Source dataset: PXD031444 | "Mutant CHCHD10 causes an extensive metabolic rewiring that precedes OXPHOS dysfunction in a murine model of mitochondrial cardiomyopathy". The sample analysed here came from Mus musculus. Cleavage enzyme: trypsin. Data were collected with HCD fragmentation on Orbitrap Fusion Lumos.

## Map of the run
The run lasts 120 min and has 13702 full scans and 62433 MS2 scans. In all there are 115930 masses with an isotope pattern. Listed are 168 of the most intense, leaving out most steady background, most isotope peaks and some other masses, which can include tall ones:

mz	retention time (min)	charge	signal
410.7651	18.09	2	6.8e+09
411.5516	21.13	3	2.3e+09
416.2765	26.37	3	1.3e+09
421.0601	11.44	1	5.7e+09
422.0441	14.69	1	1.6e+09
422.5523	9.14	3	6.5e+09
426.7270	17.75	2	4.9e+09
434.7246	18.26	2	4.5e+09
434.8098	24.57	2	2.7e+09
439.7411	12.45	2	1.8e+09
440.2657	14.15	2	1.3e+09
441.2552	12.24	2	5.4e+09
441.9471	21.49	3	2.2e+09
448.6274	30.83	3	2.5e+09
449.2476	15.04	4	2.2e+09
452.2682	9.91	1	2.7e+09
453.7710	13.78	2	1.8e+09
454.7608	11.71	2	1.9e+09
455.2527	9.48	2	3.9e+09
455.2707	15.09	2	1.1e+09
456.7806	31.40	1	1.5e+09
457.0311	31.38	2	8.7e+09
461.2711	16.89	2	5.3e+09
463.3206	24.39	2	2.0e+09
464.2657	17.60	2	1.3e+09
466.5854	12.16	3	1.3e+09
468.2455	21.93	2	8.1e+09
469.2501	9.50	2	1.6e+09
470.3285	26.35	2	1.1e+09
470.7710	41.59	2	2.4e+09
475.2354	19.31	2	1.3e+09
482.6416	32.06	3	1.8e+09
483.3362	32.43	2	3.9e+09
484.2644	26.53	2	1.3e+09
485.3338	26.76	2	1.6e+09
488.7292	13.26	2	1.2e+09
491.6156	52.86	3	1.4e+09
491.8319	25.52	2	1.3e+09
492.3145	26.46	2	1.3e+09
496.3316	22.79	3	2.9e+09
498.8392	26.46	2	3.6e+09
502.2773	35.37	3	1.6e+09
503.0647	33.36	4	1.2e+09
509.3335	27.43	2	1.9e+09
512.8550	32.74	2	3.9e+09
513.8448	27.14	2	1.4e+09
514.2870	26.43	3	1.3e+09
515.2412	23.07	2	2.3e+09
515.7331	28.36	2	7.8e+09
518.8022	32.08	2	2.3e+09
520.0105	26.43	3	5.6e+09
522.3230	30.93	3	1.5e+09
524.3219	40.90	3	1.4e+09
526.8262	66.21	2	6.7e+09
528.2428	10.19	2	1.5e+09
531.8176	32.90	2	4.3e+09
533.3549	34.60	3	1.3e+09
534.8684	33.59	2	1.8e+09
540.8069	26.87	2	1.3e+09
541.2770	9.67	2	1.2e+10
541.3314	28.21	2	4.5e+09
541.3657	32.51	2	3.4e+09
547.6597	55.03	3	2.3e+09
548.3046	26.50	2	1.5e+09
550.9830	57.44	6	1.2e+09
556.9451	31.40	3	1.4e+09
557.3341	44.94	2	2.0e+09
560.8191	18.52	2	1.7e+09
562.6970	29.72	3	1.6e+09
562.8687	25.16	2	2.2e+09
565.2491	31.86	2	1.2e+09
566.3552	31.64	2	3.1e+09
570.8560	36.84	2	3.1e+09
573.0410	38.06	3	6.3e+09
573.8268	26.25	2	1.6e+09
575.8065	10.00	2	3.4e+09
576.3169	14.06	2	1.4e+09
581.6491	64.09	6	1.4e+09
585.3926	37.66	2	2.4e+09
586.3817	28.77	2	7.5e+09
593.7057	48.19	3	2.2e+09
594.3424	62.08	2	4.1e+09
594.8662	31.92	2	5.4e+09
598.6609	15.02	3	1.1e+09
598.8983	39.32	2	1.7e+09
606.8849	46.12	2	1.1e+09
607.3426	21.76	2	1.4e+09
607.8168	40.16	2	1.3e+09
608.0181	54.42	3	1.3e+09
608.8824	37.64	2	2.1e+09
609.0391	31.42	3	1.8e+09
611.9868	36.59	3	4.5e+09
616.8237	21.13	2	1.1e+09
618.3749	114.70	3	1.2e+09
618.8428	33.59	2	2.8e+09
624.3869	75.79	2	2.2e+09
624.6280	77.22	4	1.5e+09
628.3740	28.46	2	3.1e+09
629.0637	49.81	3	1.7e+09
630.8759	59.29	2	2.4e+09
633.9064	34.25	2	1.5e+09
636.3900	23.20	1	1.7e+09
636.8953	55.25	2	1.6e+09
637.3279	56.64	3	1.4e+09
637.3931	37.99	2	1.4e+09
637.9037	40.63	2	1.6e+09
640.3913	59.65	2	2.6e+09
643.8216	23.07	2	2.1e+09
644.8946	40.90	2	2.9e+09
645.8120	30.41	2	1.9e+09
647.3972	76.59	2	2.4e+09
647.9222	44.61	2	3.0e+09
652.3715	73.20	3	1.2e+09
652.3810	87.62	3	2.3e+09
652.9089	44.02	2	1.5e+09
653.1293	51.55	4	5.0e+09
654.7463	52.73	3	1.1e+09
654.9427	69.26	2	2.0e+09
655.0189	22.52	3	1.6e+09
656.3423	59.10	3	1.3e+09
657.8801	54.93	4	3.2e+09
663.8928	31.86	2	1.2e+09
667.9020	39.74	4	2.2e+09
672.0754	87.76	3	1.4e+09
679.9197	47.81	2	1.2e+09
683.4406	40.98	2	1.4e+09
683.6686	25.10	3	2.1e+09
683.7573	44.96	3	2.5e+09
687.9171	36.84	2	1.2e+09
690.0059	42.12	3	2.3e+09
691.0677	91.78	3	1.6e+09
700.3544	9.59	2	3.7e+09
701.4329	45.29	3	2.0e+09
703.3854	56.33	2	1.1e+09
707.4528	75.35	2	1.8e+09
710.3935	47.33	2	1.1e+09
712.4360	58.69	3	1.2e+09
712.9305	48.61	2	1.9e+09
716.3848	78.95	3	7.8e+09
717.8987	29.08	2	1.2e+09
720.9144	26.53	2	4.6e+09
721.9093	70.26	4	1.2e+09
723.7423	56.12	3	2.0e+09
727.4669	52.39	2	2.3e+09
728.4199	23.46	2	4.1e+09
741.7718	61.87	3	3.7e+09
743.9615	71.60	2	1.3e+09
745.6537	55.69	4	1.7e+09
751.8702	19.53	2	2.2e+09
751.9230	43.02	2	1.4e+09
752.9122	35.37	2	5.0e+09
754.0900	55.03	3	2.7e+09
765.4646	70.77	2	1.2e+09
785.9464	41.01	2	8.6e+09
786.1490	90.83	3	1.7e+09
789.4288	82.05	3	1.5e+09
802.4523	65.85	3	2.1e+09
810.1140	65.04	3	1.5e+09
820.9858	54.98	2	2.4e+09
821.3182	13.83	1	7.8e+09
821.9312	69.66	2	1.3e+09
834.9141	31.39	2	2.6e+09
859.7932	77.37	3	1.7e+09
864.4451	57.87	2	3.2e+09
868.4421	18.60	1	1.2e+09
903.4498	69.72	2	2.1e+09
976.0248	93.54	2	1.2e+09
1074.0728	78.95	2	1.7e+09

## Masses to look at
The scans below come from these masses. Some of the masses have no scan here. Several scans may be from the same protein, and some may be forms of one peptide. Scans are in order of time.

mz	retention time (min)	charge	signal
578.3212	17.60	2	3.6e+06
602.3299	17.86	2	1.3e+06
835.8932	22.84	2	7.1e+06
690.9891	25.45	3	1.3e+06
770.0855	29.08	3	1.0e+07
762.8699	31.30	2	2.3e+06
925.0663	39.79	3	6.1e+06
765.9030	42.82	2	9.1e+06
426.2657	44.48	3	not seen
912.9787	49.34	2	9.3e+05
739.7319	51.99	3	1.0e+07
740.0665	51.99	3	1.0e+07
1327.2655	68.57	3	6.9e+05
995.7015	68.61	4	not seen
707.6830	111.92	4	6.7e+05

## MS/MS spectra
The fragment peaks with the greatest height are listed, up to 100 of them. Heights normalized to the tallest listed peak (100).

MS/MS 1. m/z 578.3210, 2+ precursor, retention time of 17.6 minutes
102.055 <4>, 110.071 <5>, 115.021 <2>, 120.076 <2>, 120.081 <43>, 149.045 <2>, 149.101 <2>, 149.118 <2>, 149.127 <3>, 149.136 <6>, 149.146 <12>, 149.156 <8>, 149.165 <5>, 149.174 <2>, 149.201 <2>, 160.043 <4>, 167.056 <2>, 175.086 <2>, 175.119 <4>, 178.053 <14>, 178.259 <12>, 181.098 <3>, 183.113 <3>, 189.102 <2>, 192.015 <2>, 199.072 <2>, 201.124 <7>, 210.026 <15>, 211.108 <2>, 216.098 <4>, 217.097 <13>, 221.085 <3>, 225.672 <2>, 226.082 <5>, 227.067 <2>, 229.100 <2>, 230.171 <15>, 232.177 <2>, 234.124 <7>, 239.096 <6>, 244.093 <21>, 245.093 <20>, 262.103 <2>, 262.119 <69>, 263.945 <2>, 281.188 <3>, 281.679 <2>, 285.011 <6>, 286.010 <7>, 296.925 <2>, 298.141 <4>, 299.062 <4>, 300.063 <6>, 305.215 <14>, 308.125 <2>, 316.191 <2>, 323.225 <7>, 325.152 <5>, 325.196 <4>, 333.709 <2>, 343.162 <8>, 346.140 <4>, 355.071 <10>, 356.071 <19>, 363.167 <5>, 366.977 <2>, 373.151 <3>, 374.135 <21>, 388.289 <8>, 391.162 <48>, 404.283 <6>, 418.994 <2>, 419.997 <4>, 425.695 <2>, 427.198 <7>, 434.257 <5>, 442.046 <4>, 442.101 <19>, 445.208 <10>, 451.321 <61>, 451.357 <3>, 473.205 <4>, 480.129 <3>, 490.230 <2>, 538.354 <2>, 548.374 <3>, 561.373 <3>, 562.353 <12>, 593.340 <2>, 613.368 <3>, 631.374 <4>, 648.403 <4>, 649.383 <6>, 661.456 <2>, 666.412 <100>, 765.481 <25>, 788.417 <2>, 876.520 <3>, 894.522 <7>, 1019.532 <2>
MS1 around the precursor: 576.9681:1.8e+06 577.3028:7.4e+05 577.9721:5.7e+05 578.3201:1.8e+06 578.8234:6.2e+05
Possible identities: {"FNEVSQK[TMTpro]": "85%"}
Protein: Fibrillin-1 (Fbn1, Q61554)
Peak assignments:
- immonium E, 102.055
- immonium F, 120.081
- int(SQ), 216.098
- int(NE-H2O), 226.082
- a2, 234.124
- int(NE), 244.093
- b2-NH3, 245.093
- b2, 262.119
- intact tag, 305.215
- int(NEV-H2O), 325.152
- int(NEV), 343.162
- a3, 363.167
- b3-H2O, 373.151
- b3-NH3, 374.135
- b3, 391.162
- y1, 451.321
- b4-NH3, 473.205
- b4, 490.230
- y2-H2O, 561.373
- y2-NH3, 562.353
- y3-H2O, 648.403
- y3-NH3, 649.383
- y3, 666.412
- y4, 765.481
- y5-H2O, 876.520
- y5, 894.522

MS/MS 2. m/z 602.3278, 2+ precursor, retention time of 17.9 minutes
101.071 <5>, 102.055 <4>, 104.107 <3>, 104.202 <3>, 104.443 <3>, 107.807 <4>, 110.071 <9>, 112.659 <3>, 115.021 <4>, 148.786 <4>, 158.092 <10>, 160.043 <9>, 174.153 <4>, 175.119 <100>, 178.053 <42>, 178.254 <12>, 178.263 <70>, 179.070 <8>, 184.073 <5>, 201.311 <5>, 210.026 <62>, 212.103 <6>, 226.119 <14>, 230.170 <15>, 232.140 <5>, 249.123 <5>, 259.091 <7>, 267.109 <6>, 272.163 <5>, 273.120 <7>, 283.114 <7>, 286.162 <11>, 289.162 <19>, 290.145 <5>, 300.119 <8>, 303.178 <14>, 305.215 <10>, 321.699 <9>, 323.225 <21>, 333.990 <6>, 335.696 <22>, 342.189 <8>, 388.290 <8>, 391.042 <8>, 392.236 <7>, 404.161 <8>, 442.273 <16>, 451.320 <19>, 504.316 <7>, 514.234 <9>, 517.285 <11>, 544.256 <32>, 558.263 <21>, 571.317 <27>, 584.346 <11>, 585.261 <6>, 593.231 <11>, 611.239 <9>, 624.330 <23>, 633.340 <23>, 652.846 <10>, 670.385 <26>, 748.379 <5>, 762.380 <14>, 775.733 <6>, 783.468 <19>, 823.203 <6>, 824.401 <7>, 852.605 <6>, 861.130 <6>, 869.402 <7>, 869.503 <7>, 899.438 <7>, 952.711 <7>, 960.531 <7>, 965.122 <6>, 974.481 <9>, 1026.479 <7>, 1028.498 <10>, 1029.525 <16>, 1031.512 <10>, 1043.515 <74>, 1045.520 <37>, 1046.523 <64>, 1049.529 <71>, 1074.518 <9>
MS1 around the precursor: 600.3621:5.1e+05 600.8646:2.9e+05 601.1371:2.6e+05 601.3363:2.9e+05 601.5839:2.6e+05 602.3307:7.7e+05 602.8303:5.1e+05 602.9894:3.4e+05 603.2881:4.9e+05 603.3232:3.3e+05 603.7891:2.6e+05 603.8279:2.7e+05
Possible identities: {"[TMTpro]-HEVIMDR": "98%"}
Protein: E3 ubiquitin-protein ligase TRIM63 (Trim63, Q38HM4)
Peak assignments:
- immonium E, 102.055
- immonium H, 110.071
- y1-NH3, 158.092
- y1, 175.119
- y2-NH3, 273.120
- y2, 290.145
- intact tag, 305.215
- b4++, 392.236
- y3-NH3, 404.161
- b1, 442.273
- b2, 571.317
- y5, 633.340
- b3, 670.385
- y6, 762.380
- b4, 783.468
- b6, 1029.525

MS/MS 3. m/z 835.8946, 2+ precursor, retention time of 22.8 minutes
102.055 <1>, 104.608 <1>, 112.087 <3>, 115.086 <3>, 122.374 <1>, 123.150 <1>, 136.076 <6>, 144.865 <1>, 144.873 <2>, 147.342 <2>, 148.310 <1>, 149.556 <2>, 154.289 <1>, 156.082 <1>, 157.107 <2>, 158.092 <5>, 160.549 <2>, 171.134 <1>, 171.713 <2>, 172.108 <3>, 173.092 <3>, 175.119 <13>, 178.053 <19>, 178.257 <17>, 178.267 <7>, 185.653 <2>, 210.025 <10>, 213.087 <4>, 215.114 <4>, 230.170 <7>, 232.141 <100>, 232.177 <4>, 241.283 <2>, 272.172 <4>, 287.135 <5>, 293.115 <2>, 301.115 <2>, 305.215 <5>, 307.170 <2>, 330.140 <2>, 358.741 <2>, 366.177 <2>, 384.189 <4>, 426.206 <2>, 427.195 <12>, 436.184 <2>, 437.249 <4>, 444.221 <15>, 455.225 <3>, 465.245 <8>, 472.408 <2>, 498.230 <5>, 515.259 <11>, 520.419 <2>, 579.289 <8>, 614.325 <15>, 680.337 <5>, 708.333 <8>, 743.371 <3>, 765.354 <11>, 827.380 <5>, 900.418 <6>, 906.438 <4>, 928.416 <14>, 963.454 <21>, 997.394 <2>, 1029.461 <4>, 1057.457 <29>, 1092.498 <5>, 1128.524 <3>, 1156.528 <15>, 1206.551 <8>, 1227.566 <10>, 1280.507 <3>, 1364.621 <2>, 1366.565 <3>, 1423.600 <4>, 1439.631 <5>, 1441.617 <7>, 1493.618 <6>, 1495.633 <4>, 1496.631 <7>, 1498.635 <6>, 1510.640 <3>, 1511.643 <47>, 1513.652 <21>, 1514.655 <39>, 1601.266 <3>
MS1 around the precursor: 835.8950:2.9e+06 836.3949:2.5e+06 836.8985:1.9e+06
Possible identities: {"[TMTpro]-C[Carbamidomethyl]NEGYEVAPDGR": "99%"}
Protein: Fibrillin-1 (Fbn1, Q61554)
Peak assignments:
- immonium E, 102.055
- immonium R-NH3, 112.087
- immonium Y, 136.076
- y1-H2O, 157.107
- y1-NH3, 158.092
- y1, 175.119
- int(PD), 213.087
- y2-NH3, 215.114
- y2, 232.141
- int(YE), 293.115
- int(NEG), 301.115
- intact tag, 305.215
- y3-NH3, 330.140
- y4-H2O, 426.206
- y4-NH3, 427.195
- a1, 437.249
- y4, 444.221
- b1, 465.245
- y5-NH3, 498.230
- y5, 515.259
- b2, 579.289
- y6, 614.325
- a3, 680.337
- b3, 708.333
- y7, 743.371
- b4, 765.354
- p-NH3++, 827.380
- a5, 900.418
- y8, 906.438
- b5, 928.416
- y9, 963.454
- a6, 1029.461
- b6, 1057.457
- y10, 1092.498
- b7, 1156.528
- y11, 1206.551
- b8, 1227.566

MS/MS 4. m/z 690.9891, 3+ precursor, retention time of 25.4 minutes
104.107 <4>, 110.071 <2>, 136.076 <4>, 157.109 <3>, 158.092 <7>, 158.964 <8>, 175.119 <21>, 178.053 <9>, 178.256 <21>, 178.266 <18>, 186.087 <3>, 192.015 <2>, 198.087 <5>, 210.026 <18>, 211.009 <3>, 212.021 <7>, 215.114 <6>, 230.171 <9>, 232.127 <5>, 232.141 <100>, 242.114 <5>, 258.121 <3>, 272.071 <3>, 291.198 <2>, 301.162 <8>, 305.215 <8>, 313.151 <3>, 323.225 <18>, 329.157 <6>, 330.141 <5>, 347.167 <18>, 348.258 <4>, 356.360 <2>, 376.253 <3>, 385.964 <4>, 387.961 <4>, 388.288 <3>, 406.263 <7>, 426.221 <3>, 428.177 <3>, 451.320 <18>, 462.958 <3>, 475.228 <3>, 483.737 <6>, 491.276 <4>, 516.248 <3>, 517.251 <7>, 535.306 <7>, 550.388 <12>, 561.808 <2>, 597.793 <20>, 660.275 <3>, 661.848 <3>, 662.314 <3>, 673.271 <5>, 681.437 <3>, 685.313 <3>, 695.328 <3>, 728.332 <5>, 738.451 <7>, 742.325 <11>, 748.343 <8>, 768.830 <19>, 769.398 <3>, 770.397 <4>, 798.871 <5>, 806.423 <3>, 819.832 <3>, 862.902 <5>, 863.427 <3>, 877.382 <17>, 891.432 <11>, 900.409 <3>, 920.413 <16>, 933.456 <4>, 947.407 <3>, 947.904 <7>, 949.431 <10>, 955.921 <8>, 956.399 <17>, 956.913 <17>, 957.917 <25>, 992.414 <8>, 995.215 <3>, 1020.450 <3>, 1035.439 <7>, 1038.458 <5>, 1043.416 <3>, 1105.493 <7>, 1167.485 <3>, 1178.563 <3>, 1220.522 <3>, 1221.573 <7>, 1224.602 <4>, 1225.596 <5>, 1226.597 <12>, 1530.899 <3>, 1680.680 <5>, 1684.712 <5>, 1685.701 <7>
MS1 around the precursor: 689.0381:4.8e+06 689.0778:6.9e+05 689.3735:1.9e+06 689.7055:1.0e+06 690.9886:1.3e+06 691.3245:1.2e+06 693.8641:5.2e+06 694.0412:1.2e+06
Possible identities: {"[TMTpro]-TEC[Carbamidomethyl]RDIDEC[Carbamidomethyl]LQN[Deamidated]GR": "99%"}
Protein: Fibrillin-1 (Fbn1, Q61554)
Peak assignments:
- y1-H2O, 157.109
- y1-NH3, 158.092
- y1, 175.119
- y2-NH3, 215.114
- y2, 232.141
- intact tag, 305.215
- y3-H2O, 329.157
- y3-NH3, 330.141
- y3, 347.167
- b1, 406.263
- b4++, 426.221
- y4, 475.228
- b5++, 483.737
- b2, 535.306
- b7++, 597.793
- b8++, 662.314
- p-NH3+++, 685.313
- b3, 695.328
- b9++, 742.325
- y6, 748.343
- y12++, 768.830
- b10++, 798.871
- b11++, 862.902
- y7, 877.382
- b12++, 920.413
- b5-NH3, 949.431
- y8, 992.414
- y9, 1105.493
- y10, 1220.522

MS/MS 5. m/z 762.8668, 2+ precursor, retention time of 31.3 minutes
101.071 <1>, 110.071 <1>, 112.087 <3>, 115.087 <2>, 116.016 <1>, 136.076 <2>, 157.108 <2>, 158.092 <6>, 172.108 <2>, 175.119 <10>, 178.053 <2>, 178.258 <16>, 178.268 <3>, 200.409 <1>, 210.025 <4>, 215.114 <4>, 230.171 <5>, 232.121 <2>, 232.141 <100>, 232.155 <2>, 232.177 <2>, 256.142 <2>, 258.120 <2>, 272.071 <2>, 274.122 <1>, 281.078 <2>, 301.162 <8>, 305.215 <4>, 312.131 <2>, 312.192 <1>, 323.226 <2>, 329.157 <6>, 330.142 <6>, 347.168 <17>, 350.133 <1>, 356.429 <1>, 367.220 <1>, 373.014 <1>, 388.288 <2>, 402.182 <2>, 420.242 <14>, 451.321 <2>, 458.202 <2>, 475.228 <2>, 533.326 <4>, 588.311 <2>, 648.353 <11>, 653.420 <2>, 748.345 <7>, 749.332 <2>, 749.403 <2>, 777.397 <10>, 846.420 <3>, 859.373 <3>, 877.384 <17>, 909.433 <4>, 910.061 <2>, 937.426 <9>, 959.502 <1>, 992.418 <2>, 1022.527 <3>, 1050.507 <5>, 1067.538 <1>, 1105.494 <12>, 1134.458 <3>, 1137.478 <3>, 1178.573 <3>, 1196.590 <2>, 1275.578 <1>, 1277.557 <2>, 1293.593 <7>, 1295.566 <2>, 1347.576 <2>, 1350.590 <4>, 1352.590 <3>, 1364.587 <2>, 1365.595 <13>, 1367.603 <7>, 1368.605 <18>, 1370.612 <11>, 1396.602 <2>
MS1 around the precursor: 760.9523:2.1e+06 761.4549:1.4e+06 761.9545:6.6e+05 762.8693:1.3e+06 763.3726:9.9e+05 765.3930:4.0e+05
Against scan 4, this peptide measures about 546.23 Da lighter. Shared peaks include scan 4's y1, y2, y3, y4, y6, y7, y8 and y9.
Possible identities: {"[TMTpro]-DIDEC[Carbamidomethyl]LQN[Deamidated]GR": "99%"}
Protein: Fibrillin-1 (Fbn1, Q61554)
Peak assignments:
- immonium Q, 101.071
- immonium R-NH3, 112.087
- y1-H2O, 157.108
- y1-NH3, 158.092
- y1, 175.119
- y2-NH3, 215.114
- y2, 232.141
- int(C[Carbamidomethyl]L), 274.122
- intact tag, 305.215
- y3-H2O, 329.157
- y3-NH3, 330.142
- y3, 347.168
- int(C[Carbamidomethyl]LQ), 402.182
- b1, 420.242
- y4-NH3, 458.202
- y4, 475.228
- b2, 533.326
- y5, 588.311
- b3, 648.353
- y6, 748.345
- a4, 749.403
- b4, 777.397
- y7-H2O, 859.373
- y7, 877.384
- a5, 909.433
- b5, 937.426
- y8, 992.418
- b6, 1050.507
- y9, 1105.494
- b7, 1178.573
- b8-H2O, 1275.578
- b8, 1293.593

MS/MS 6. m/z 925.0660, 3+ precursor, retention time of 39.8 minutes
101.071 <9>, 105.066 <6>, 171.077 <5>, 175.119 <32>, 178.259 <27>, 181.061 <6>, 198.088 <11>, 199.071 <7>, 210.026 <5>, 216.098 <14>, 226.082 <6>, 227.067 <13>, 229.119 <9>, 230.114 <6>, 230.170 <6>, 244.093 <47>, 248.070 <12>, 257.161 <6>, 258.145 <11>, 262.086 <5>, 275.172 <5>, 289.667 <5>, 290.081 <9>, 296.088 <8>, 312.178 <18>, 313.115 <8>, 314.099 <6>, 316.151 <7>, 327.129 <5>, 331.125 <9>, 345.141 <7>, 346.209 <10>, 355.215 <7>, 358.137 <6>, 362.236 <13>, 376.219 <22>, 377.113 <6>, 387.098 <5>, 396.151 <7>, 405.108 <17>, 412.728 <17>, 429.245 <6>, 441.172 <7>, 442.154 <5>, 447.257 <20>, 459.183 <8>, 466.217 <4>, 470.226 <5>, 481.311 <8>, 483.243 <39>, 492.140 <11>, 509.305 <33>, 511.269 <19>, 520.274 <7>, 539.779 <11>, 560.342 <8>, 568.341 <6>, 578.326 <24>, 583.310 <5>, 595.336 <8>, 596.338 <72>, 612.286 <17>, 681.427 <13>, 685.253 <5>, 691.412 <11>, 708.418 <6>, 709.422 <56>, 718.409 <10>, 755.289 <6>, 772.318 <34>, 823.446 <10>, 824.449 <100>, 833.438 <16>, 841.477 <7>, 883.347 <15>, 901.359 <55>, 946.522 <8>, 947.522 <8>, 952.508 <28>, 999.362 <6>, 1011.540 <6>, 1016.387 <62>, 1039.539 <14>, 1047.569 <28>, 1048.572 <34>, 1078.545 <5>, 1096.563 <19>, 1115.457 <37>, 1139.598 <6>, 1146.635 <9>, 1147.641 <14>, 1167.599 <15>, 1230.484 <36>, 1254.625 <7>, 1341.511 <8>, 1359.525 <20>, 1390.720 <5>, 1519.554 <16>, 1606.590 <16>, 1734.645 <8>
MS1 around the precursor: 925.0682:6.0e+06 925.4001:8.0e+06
Possible identities: {"[TMTpro]-GFSLDQSGASC[Carbamidomethyl]EDVDEC[Carbamidomethyl]EGNHR": "99%"}
Protein: Fibrillin-1 (Fbn1, Q61554)
Peak assignments:
- immonium Q, 101.071
- y1, 175.119
- int(QS-H2O), 198.088
- int(QS), 216.098
- int(LD), 229.119
- int(DQ), 244.093
- int(SC[Carbamidomethyl]), 248.070
- int(C[Carbamidomethyl]E-CO), 262.086
- int(C[Carbamidomethyl]E), 290.081
- y2, 312.178
- int(DQS-H2O), 313.115
- int(SLD), 316.151
- int(DQS), 331.125
- b1, 362.236
- int(SC[Carbamidomethyl]E), 377.113
- int(C[Carbamidomethyl]ED-H2O), 387.098
- int(C[Carbamidomethyl]ED), 405.108
- y4-NH3, 466.217
- a2, 481.311
- y4, 483.243
- int(SC[Carbamidomethyl]ED), 492.140
- b2, 509.305
- a3, 568.341
- b3-H2O, 578.326
- b3, 596.338
- y5, 612.286
- a4, 681.427
- b4-H2O, 691.412
- b4, 709.422
- y6-NH3, 755.289
- y6, 772.318
- b5, 824.449
- y7-H2O, 883.347
- y7, 901.359
- b6, 952.508
- y8-NH3, 999.362
- a7, 1011.540
- y8, 1016.387
- b7, 1039.539
- b8-H2O, 1078.545
- b8, 1096.563
- y9, 1115.457
- a9, 1139.598
- b9, 1167.599
- y10, 1230.484
- b10, 1254.625
- y11-H2O, 1341.511
- y11, 1359.525
- y12, 1519.554
- y13, 1606.590
- y15, 1734.645

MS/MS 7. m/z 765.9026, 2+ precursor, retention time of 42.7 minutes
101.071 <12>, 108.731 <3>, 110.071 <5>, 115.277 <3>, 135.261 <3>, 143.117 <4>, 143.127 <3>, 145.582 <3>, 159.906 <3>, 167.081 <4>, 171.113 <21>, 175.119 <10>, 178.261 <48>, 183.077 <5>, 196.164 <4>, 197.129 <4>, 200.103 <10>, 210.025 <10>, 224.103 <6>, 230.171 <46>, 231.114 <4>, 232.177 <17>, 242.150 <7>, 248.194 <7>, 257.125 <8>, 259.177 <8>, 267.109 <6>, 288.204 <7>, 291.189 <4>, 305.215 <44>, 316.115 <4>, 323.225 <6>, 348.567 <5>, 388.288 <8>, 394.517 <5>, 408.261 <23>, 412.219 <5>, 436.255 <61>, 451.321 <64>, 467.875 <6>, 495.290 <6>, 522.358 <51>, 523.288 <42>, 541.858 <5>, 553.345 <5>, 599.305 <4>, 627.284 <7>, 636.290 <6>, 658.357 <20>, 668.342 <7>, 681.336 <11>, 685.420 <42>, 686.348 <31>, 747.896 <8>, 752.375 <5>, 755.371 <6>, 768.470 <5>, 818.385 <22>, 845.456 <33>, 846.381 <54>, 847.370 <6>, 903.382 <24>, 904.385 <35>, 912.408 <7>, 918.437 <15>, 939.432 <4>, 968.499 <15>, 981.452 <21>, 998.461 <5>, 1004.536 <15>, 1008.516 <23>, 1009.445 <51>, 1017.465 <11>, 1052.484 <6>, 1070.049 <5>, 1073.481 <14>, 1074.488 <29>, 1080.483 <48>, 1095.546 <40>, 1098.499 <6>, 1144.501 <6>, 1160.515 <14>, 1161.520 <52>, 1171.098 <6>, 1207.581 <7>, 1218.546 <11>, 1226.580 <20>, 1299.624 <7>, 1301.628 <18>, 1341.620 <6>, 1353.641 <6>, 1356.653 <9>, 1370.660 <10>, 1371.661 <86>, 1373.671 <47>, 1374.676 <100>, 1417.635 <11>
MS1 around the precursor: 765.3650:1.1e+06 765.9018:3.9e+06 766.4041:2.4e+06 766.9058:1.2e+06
Possible identities: {"[TMTpro]-MSYC[Carbamidomethyl]YAK[TMTpro]": "99%"}
Protein: Fibrillin-1 (Fbn1, Q61554)
Peak assignments:
- intact tag, 305.215
- a1, 408.261
- b1, 436.255
- y1, 451.321
- a2, 495.290
- y2, 522.358
- b2, 523.288
- a3, 658.357
- b3-H2O, 668.342
- y3, 685.420
- b3, 686.348
- a4, 818.385
- y4, 845.456
- b4, 846.381
- a5, 981.452
- y5, 1008.516
- b5, 1009.445
- a6, 1052.484
- b6, 1080.483
- y6, 1095.546

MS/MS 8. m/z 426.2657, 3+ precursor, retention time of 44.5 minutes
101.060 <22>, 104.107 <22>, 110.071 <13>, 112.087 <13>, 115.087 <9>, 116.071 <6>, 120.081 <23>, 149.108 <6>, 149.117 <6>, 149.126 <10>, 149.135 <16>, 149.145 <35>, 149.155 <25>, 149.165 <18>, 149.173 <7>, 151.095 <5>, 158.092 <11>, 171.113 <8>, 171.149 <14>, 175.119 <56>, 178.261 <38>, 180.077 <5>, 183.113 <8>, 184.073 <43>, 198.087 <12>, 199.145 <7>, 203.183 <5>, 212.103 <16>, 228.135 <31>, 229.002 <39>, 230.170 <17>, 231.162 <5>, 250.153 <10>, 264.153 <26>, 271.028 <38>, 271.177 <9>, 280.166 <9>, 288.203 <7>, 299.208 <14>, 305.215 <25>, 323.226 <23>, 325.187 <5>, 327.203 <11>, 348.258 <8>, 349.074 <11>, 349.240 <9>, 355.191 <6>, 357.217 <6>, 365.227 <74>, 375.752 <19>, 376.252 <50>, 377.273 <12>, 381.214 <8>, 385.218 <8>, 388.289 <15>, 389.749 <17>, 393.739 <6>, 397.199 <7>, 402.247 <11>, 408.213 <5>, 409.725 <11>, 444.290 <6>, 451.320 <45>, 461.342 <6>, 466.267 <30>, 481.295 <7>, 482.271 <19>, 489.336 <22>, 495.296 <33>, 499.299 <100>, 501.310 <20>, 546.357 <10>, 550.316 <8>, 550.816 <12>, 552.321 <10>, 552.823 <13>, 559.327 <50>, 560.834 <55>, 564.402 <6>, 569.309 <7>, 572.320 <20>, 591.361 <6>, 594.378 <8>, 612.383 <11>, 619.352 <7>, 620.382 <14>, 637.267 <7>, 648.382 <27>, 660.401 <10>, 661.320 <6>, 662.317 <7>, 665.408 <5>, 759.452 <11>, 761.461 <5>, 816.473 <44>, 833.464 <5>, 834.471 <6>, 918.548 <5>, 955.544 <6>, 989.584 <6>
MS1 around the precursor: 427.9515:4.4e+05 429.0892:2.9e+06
Possible identities: {"[TMTpro]-RGFIPNIR": "99%"}
Protein: Fibrillin-1 (Fbn1, Q61554) (or a close relative)
Peak assignments:
- immonium R-NH3, 112.087
- immonium F, 120.081
- y1-NH3, 158.092
- y1, 175.119
- b1++, 231.162
- y4++, 250.153
- y2-NH3, 271.177
- y2, 288.203
- intact tag, 305.215
- int(IPN), 325.187
- y3-NH3, 385.218
- b4++, 389.749
- y3, 402.247
- y4-NH3, 482.271
- b6++, 495.296
- y4, 499.299
- b2-NH3, 501.310
- y5, 612.383
- b3-NH3, 648.382
- b3, 665.408
- y6, 759.452
- b4-NH3, 761.461
- y7, 816.473
- b6, 989.584

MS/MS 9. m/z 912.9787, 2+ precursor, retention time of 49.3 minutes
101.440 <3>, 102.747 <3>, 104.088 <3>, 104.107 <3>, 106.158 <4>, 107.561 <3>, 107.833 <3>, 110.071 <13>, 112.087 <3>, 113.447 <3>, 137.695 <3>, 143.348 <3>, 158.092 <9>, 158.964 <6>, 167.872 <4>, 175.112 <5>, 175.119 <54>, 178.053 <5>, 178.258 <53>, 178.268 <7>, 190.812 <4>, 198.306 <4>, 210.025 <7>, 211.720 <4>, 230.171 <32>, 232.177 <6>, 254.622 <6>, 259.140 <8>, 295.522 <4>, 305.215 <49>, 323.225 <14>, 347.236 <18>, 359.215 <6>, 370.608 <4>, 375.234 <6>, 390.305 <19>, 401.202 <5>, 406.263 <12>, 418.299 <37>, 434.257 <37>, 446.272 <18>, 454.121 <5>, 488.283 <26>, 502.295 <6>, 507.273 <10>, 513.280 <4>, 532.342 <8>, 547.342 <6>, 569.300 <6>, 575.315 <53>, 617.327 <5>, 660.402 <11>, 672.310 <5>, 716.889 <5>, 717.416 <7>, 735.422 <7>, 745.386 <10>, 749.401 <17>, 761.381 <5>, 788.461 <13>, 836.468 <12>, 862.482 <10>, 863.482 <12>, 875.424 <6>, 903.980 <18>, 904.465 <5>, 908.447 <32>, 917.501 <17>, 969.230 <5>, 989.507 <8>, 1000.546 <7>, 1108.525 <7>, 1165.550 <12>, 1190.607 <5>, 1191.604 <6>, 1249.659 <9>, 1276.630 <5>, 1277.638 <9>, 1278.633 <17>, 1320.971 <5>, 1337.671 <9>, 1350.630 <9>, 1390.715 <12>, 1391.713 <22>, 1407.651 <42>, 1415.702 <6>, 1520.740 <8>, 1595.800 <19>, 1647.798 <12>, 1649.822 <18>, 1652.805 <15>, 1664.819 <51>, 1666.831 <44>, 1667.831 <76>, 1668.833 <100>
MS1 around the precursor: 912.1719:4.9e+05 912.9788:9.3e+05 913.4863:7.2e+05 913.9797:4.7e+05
Possible identities: {"[TMTpro]-IGGQGAEYGAEALER": "75%"}
Peak assignments:
- immonium R-NH3, 112.087
- y1-NH3, 158.092
- y1, 175.119
- intact tag, 305.215
- a1, 390.305
- b1, 418.299
- y4, 488.283
- b3, 532.342
- y5, 617.327
- b4, 660.402
- b5, 717.416
- y7, 745.386
- b6, 788.461
- p-NH3++, 904.465
- y8, 908.447
- b7, 917.501
- y10, 1108.525
- y11, 1165.550
- b10-H2O, 1190.607
- b10-NH3, 1191.604
- b11, 1337.671
- y13, 1350.630
- y14, 1407.651

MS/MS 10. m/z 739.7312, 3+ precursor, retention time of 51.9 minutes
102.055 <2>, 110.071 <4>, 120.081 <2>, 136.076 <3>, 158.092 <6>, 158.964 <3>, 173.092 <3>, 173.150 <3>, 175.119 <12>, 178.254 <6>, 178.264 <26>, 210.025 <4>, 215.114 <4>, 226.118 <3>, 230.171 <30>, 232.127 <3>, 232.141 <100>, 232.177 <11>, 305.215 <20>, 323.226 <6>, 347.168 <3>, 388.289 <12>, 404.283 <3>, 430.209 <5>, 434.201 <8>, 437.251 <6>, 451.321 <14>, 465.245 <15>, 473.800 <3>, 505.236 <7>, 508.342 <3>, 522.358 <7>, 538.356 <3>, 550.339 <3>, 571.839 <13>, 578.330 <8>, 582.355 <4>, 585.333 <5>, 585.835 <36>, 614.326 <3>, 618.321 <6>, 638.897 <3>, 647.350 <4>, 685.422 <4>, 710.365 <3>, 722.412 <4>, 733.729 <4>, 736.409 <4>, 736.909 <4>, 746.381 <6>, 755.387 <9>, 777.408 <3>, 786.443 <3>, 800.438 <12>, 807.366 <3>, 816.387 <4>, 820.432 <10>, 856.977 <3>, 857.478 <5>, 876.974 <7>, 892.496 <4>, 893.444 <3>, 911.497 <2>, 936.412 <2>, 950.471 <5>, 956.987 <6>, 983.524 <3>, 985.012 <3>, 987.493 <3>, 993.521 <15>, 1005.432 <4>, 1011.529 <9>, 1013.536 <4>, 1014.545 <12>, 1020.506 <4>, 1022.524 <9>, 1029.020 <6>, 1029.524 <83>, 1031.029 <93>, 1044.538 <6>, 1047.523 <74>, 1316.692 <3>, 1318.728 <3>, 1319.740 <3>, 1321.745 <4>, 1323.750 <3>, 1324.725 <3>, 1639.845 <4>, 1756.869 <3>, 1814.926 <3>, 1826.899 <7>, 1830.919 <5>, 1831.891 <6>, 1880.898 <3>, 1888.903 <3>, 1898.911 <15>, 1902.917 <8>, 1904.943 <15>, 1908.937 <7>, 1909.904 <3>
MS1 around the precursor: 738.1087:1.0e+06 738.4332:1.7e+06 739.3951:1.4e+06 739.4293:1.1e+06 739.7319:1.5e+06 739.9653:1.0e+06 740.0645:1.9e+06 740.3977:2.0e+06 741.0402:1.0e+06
Possible identities: {"[TMTpro]-C[Carbamidomethyl]IC[Carbamidomethyl]K[TMTpro]PGFQLASDGR": "99%"}
Protein: Fibrillin-1 (Fbn1, Q61554)
Peak assignments:
- immonium F, 120.081
- y1-NH3, 158.092
- y1, 175.119
- y2-NH3, 215.114
- y2, 232.141
- intact tag, 305.215
- y3, 347.168
- int(PGFQ), 430.209
- y4, 434.201
- a1, 437.251
- b1, 465.245
- y5, 505.236
- a2, 550.339
- b2, 578.330
- b4++, 585.835
- int(PGFQLA), 614.326
- y6, 618.321
- a3, 710.365
- p-H2O+++, 733.729
- b7++, 736.409
- b7++ isotope, 736.909
- y7, 746.381
- b8++, 800.438
- y12++, 820.432
- b9++, 856.977
- b9++ isotope, 857.478
- y13++, 876.974
- b10++, 892.496
- y8, 893.444
- y9, 950.471
- b12-NH3++, 985.012
- b12++, 993.521
- y10, 1047.523
- y12, 1639.845

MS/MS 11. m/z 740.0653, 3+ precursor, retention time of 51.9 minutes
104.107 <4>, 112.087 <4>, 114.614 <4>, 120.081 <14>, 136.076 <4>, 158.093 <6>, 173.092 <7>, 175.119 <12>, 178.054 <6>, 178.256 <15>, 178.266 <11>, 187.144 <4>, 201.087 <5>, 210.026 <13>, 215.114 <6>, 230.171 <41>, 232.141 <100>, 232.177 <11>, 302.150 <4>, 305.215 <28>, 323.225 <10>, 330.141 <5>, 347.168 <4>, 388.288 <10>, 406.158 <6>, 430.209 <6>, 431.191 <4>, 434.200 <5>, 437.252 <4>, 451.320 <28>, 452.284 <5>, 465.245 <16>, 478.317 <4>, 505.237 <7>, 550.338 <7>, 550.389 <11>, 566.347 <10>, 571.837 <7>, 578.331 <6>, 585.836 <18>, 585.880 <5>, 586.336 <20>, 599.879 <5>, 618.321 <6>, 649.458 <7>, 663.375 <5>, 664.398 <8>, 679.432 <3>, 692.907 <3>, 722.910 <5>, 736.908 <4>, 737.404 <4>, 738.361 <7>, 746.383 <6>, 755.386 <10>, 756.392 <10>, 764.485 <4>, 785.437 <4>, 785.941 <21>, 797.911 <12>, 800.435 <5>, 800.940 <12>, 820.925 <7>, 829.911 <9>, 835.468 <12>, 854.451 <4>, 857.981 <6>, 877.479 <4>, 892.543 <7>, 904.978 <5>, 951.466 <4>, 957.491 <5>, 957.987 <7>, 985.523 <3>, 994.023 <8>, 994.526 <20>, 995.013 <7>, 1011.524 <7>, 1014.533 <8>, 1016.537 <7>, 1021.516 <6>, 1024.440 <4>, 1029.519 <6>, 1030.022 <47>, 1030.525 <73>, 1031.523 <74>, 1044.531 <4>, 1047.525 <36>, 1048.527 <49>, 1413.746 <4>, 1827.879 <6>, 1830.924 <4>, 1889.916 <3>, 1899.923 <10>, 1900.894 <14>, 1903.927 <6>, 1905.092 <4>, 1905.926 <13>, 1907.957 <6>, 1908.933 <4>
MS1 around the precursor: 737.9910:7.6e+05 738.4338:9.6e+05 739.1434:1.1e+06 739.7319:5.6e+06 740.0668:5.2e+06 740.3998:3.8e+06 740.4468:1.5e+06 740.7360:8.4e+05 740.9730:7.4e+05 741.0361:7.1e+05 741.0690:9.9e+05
Possible identities: {"[TMTpro]-C[Carbamidomethyl]IC[Carbamidomethyl]K[TMTpro]PGFQLASDGR at M+1": "90%"}
Protein: Fibrillin-1 (Fbn1, Q61554)
Peak assignments:
- immonium R-NH3, 112.087
- immonium F, 120.081
- y1-NH3, 158.093
- y1, 175.119
- y2-NH3, 215.114
- y2, 232.141
- int(PGF), 302.150
- intact tag, 305.215
- y3-NH3, 330.141
- y3, 347.168
- int(PGFQ), 430.209
- y4, 434.200
- a1, 437.252
- b1, 465.245
- y5, 505.237
- a2, 550.338
- b2, 578.331
- b4++, 585.836
- b4++ isotope, 586.336
- y6, 618.321
- b3, 738.361
- y7, 746.383
- b8++, 800.435
- b8++ isotope, 800.940
- y10-H2O, 1029.519
- y10-H2O isotope, 1030.525
- y10-H2O 2nd isotope, 1031.523
- y10, 1047.525
- y10 isotope, 1048.527

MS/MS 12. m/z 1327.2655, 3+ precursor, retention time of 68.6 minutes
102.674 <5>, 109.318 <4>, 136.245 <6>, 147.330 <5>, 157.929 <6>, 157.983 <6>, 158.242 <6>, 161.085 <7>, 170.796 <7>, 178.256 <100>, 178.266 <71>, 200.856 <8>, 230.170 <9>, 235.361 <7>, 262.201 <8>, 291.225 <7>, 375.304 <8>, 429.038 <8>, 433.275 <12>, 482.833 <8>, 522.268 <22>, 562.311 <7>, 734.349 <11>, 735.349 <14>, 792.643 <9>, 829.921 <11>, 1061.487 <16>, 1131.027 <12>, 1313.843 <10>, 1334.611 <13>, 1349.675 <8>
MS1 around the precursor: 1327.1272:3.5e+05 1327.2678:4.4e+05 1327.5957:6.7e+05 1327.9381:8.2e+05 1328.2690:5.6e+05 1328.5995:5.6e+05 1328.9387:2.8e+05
Possible identities: {"[TMTpro]-QEC[Carbamidomethyl]C[Carbamidomethyl]C[Carbamidomethyl]ALK[TMTpro]GEGWGDPC[Carbamidomethyl]ELC[Carbamidomethyl]PTEPDEAFR": "90%"}
Protein: Fibrillin-1 (Fbn1, Q61554)
Peak assignments:
- b1, 433.275
- y4, 522.268
- b2, 562.311
- y6, 734.349
- b8++, 829.921
- y9, 1061.487
- y11, 1334.611

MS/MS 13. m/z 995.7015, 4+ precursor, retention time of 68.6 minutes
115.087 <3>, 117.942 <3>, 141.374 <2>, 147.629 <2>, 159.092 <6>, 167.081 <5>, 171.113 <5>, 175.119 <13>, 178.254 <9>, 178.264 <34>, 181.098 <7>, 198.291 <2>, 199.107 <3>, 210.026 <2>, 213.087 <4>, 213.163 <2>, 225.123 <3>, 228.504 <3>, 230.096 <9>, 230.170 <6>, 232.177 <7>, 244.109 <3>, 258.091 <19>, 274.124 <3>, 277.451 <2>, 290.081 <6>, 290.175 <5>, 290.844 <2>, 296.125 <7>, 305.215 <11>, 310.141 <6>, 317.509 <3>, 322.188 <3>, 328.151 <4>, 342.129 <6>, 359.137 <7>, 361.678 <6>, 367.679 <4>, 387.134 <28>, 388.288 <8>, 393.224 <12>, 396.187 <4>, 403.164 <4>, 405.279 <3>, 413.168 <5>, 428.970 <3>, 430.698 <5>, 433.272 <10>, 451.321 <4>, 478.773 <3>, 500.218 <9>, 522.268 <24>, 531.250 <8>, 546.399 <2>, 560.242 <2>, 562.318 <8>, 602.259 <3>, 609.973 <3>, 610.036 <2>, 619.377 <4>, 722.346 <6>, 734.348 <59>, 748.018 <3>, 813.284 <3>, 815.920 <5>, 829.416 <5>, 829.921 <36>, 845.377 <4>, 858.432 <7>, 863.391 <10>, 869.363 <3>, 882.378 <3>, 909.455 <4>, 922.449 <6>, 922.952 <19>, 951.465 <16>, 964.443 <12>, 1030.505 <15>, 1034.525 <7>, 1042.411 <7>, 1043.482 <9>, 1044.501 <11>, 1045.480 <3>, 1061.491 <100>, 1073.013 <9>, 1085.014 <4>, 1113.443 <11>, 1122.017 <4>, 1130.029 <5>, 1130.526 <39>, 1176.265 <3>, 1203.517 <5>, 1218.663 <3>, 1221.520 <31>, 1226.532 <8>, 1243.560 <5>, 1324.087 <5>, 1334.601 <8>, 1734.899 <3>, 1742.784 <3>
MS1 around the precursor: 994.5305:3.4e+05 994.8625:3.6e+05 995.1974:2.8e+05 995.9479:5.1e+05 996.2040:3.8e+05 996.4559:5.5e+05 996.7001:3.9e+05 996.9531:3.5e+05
Same neutral mass as scan 12, in a different charge state and at about the same time. Shared peaks include that scan's b1, b2, b8++, y4, y6, y9 and y11.
Possible identities: {"[TMTpro]-QEC[Carbamidomethyl]C[Carbamidomethyl]C[Carbamidomethyl]ALK[TMTpro]GEGWGDPC[Carbamidomethyl]ELC[Carbamidomethyl]PTEPDEAFR": "99%"}
Protein: Fibrillin-1 (Fbn1, Q61554)
Peak assignments:
- immonium W, 159.092
- int(PT-CO), 171.113
- y1, 175.119
- int(PT-H2O), 181.098
- int(PT), 199.107
- int(DP), 213.087
- int(PC[Carbamidomethyl]-CO), 230.096
- int(GW), 244.109
- int(PC[Carbamidomethyl]), 258.091
- int(LC[Carbamidomethyl]), 274.124
- int(EC[Carbamidomethyl]), 290.081
- intact tag, 305.215
- int(PTE-H2O), 310.141
- y2, 322.188
- int(PTE), 328.151
- int(EPD), 342.129
- int(WGD), 359.137
- y6++, 367.679
- int(PC[Carbamidomethyl]E), 387.134
- y3, 393.224
- int(C[Carbamidomethyl]EL), 403.164
- a1, 405.279
- int(PDEA), 413.168
- b1, 433.272
- int(PC[Carbamidomethyl]EL), 500.218
- y4, 522.268
- y9++, 531.250
- b2, 562.318
- y10-H2O++, 602.259
- int(K[TMTpro]GE), 619.377
- b3, 722.346
- y6, 734.348
- b8++, 829.921
- y7-H2O, 845.377
- b9++, 858.432
- y7, 863.391
- b4, 882.378
- b10++, 922.952
- b11++, 951.465
- y8, 964.443
- b5, 1042.411
- y9-H2O, 1043.482
- b12++, 1044.501
- y9, 1061.491
- b13++, 1073.013
- b6, 1113.443
- b14-NH3++, 1122.017
- b14++, 1130.526
- y10-H2O, 1203.517
- y10, 1221.520
- b7, 1226.532
- y11, 1334.601

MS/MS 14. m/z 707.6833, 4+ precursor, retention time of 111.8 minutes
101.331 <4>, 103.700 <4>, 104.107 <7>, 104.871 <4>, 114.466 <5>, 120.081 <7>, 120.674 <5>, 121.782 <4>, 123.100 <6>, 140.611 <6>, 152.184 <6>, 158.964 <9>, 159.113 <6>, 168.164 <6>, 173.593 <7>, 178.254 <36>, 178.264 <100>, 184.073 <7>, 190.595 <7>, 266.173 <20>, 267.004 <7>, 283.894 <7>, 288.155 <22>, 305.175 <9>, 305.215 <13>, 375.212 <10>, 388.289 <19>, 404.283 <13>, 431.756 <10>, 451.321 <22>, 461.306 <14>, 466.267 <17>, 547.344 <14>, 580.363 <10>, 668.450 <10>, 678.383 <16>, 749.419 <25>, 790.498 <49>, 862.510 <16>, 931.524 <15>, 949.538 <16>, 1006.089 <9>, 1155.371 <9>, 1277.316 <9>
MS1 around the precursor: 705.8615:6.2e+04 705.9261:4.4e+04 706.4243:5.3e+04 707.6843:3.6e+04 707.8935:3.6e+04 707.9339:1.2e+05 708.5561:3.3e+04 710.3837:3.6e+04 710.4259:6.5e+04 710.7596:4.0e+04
Possible identities: {"[TMTpro]-EIMALSVTETLIK[TMTpro]PLEK[TMTpro]": "99%"}
Protein: Rho GTPase-activating protein 10 (Arhgap10, Q6Y5D8)
Peak assignments:
- int(SVT), 288.155
- intact tag, 305.215
- y1, 451.321
- b2, 547.344
- y2, 580.363
- y6++, 668.450
- b3, 678.383
- b4, 749.419
- y4, 790.498
- b5, 862.510
- b6-H2O, 931.524
- b6, 949.538

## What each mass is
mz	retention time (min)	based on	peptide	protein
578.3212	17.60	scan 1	FNEVSQK[TMTpro]	Fbn1
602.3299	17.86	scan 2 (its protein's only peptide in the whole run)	[TMTpro]-HEVIMDR	Trim63 (rests on one peptide)
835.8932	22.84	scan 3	[TMTpro]-C[Carbamidomethyl]NEGYEVAPDGR	Fbn1
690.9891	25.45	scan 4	[TMTpro]-TEC[Carbamidomethyl]RDIDEC[Carbamidomethyl]LQN[Deamidated]GR	Fbn1
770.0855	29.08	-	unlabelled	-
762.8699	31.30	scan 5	[TMTpro]-DIDEC[Carbamidomethyl]LQN[Deamidated]GR	Fbn1
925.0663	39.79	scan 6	[TMTpro]-GFSLDQSGASC[Carbamidomethyl]EDVDEC[Carbamidomethyl]EGNHR	Fbn1
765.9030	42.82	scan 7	[TMTpro]-MSYC[Carbamidomethyl]YAK[TMTpro]	Fbn1
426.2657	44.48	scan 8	[TMTpro]-RGFIPNIR	Fbn1 (or a close relative)
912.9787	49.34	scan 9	[TMTpro]-IGGQGAEYGAEALER (uncertain)	-
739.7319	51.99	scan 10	[TMTpro]-C[Carbamidomethyl]IC[Carbamidomethyl]K[TMTpro]PGFQLASDGR	Fbn1
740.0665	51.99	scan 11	[TMTpro]-C[Carbamidomethyl]IC[Carbamidomethyl]K[TMTpro]PGFQLASDGR at M+1	Fbn1
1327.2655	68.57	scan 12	[TMTpro]-QEC[Carbamidomethyl]C[Carbamidomethyl]C[Carbamidomethyl]ALK[TMTpro]GEGWGDPC[Carbamidomethyl]ELC[Carbamidomethyl]PTEPDEAFR	Fbn1
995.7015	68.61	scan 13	[TMTpro]-QEC[Carbamidomethyl]C[Carbamidomethyl]C[Carbamidomethyl]ALK[TMTpro]GEGWGDPC[Carbamidomethyl]ELC[Carbamidomethyl]PTEPDEAFR	Fbn1
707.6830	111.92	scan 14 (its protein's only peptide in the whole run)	[TMTpro]-EIMALSVTETLIK[TMTpro]PLEK[TMTpro]	Arhgap10 (rests on one peptide)

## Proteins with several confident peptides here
- Scans 1, 3, 4, 5, 6, 7, 8, 10, 11, 12 and 13: 9 peptides of Fibrillin-1 (Fbn1, Q61554). These scans cover residues 233-240, 279-285, 528-541, 598-611, 1960-1971, 2060-2066, 2083-2110 and 2557-2578 of its 2873 residues. 1 of the peptides could also come from a close relative.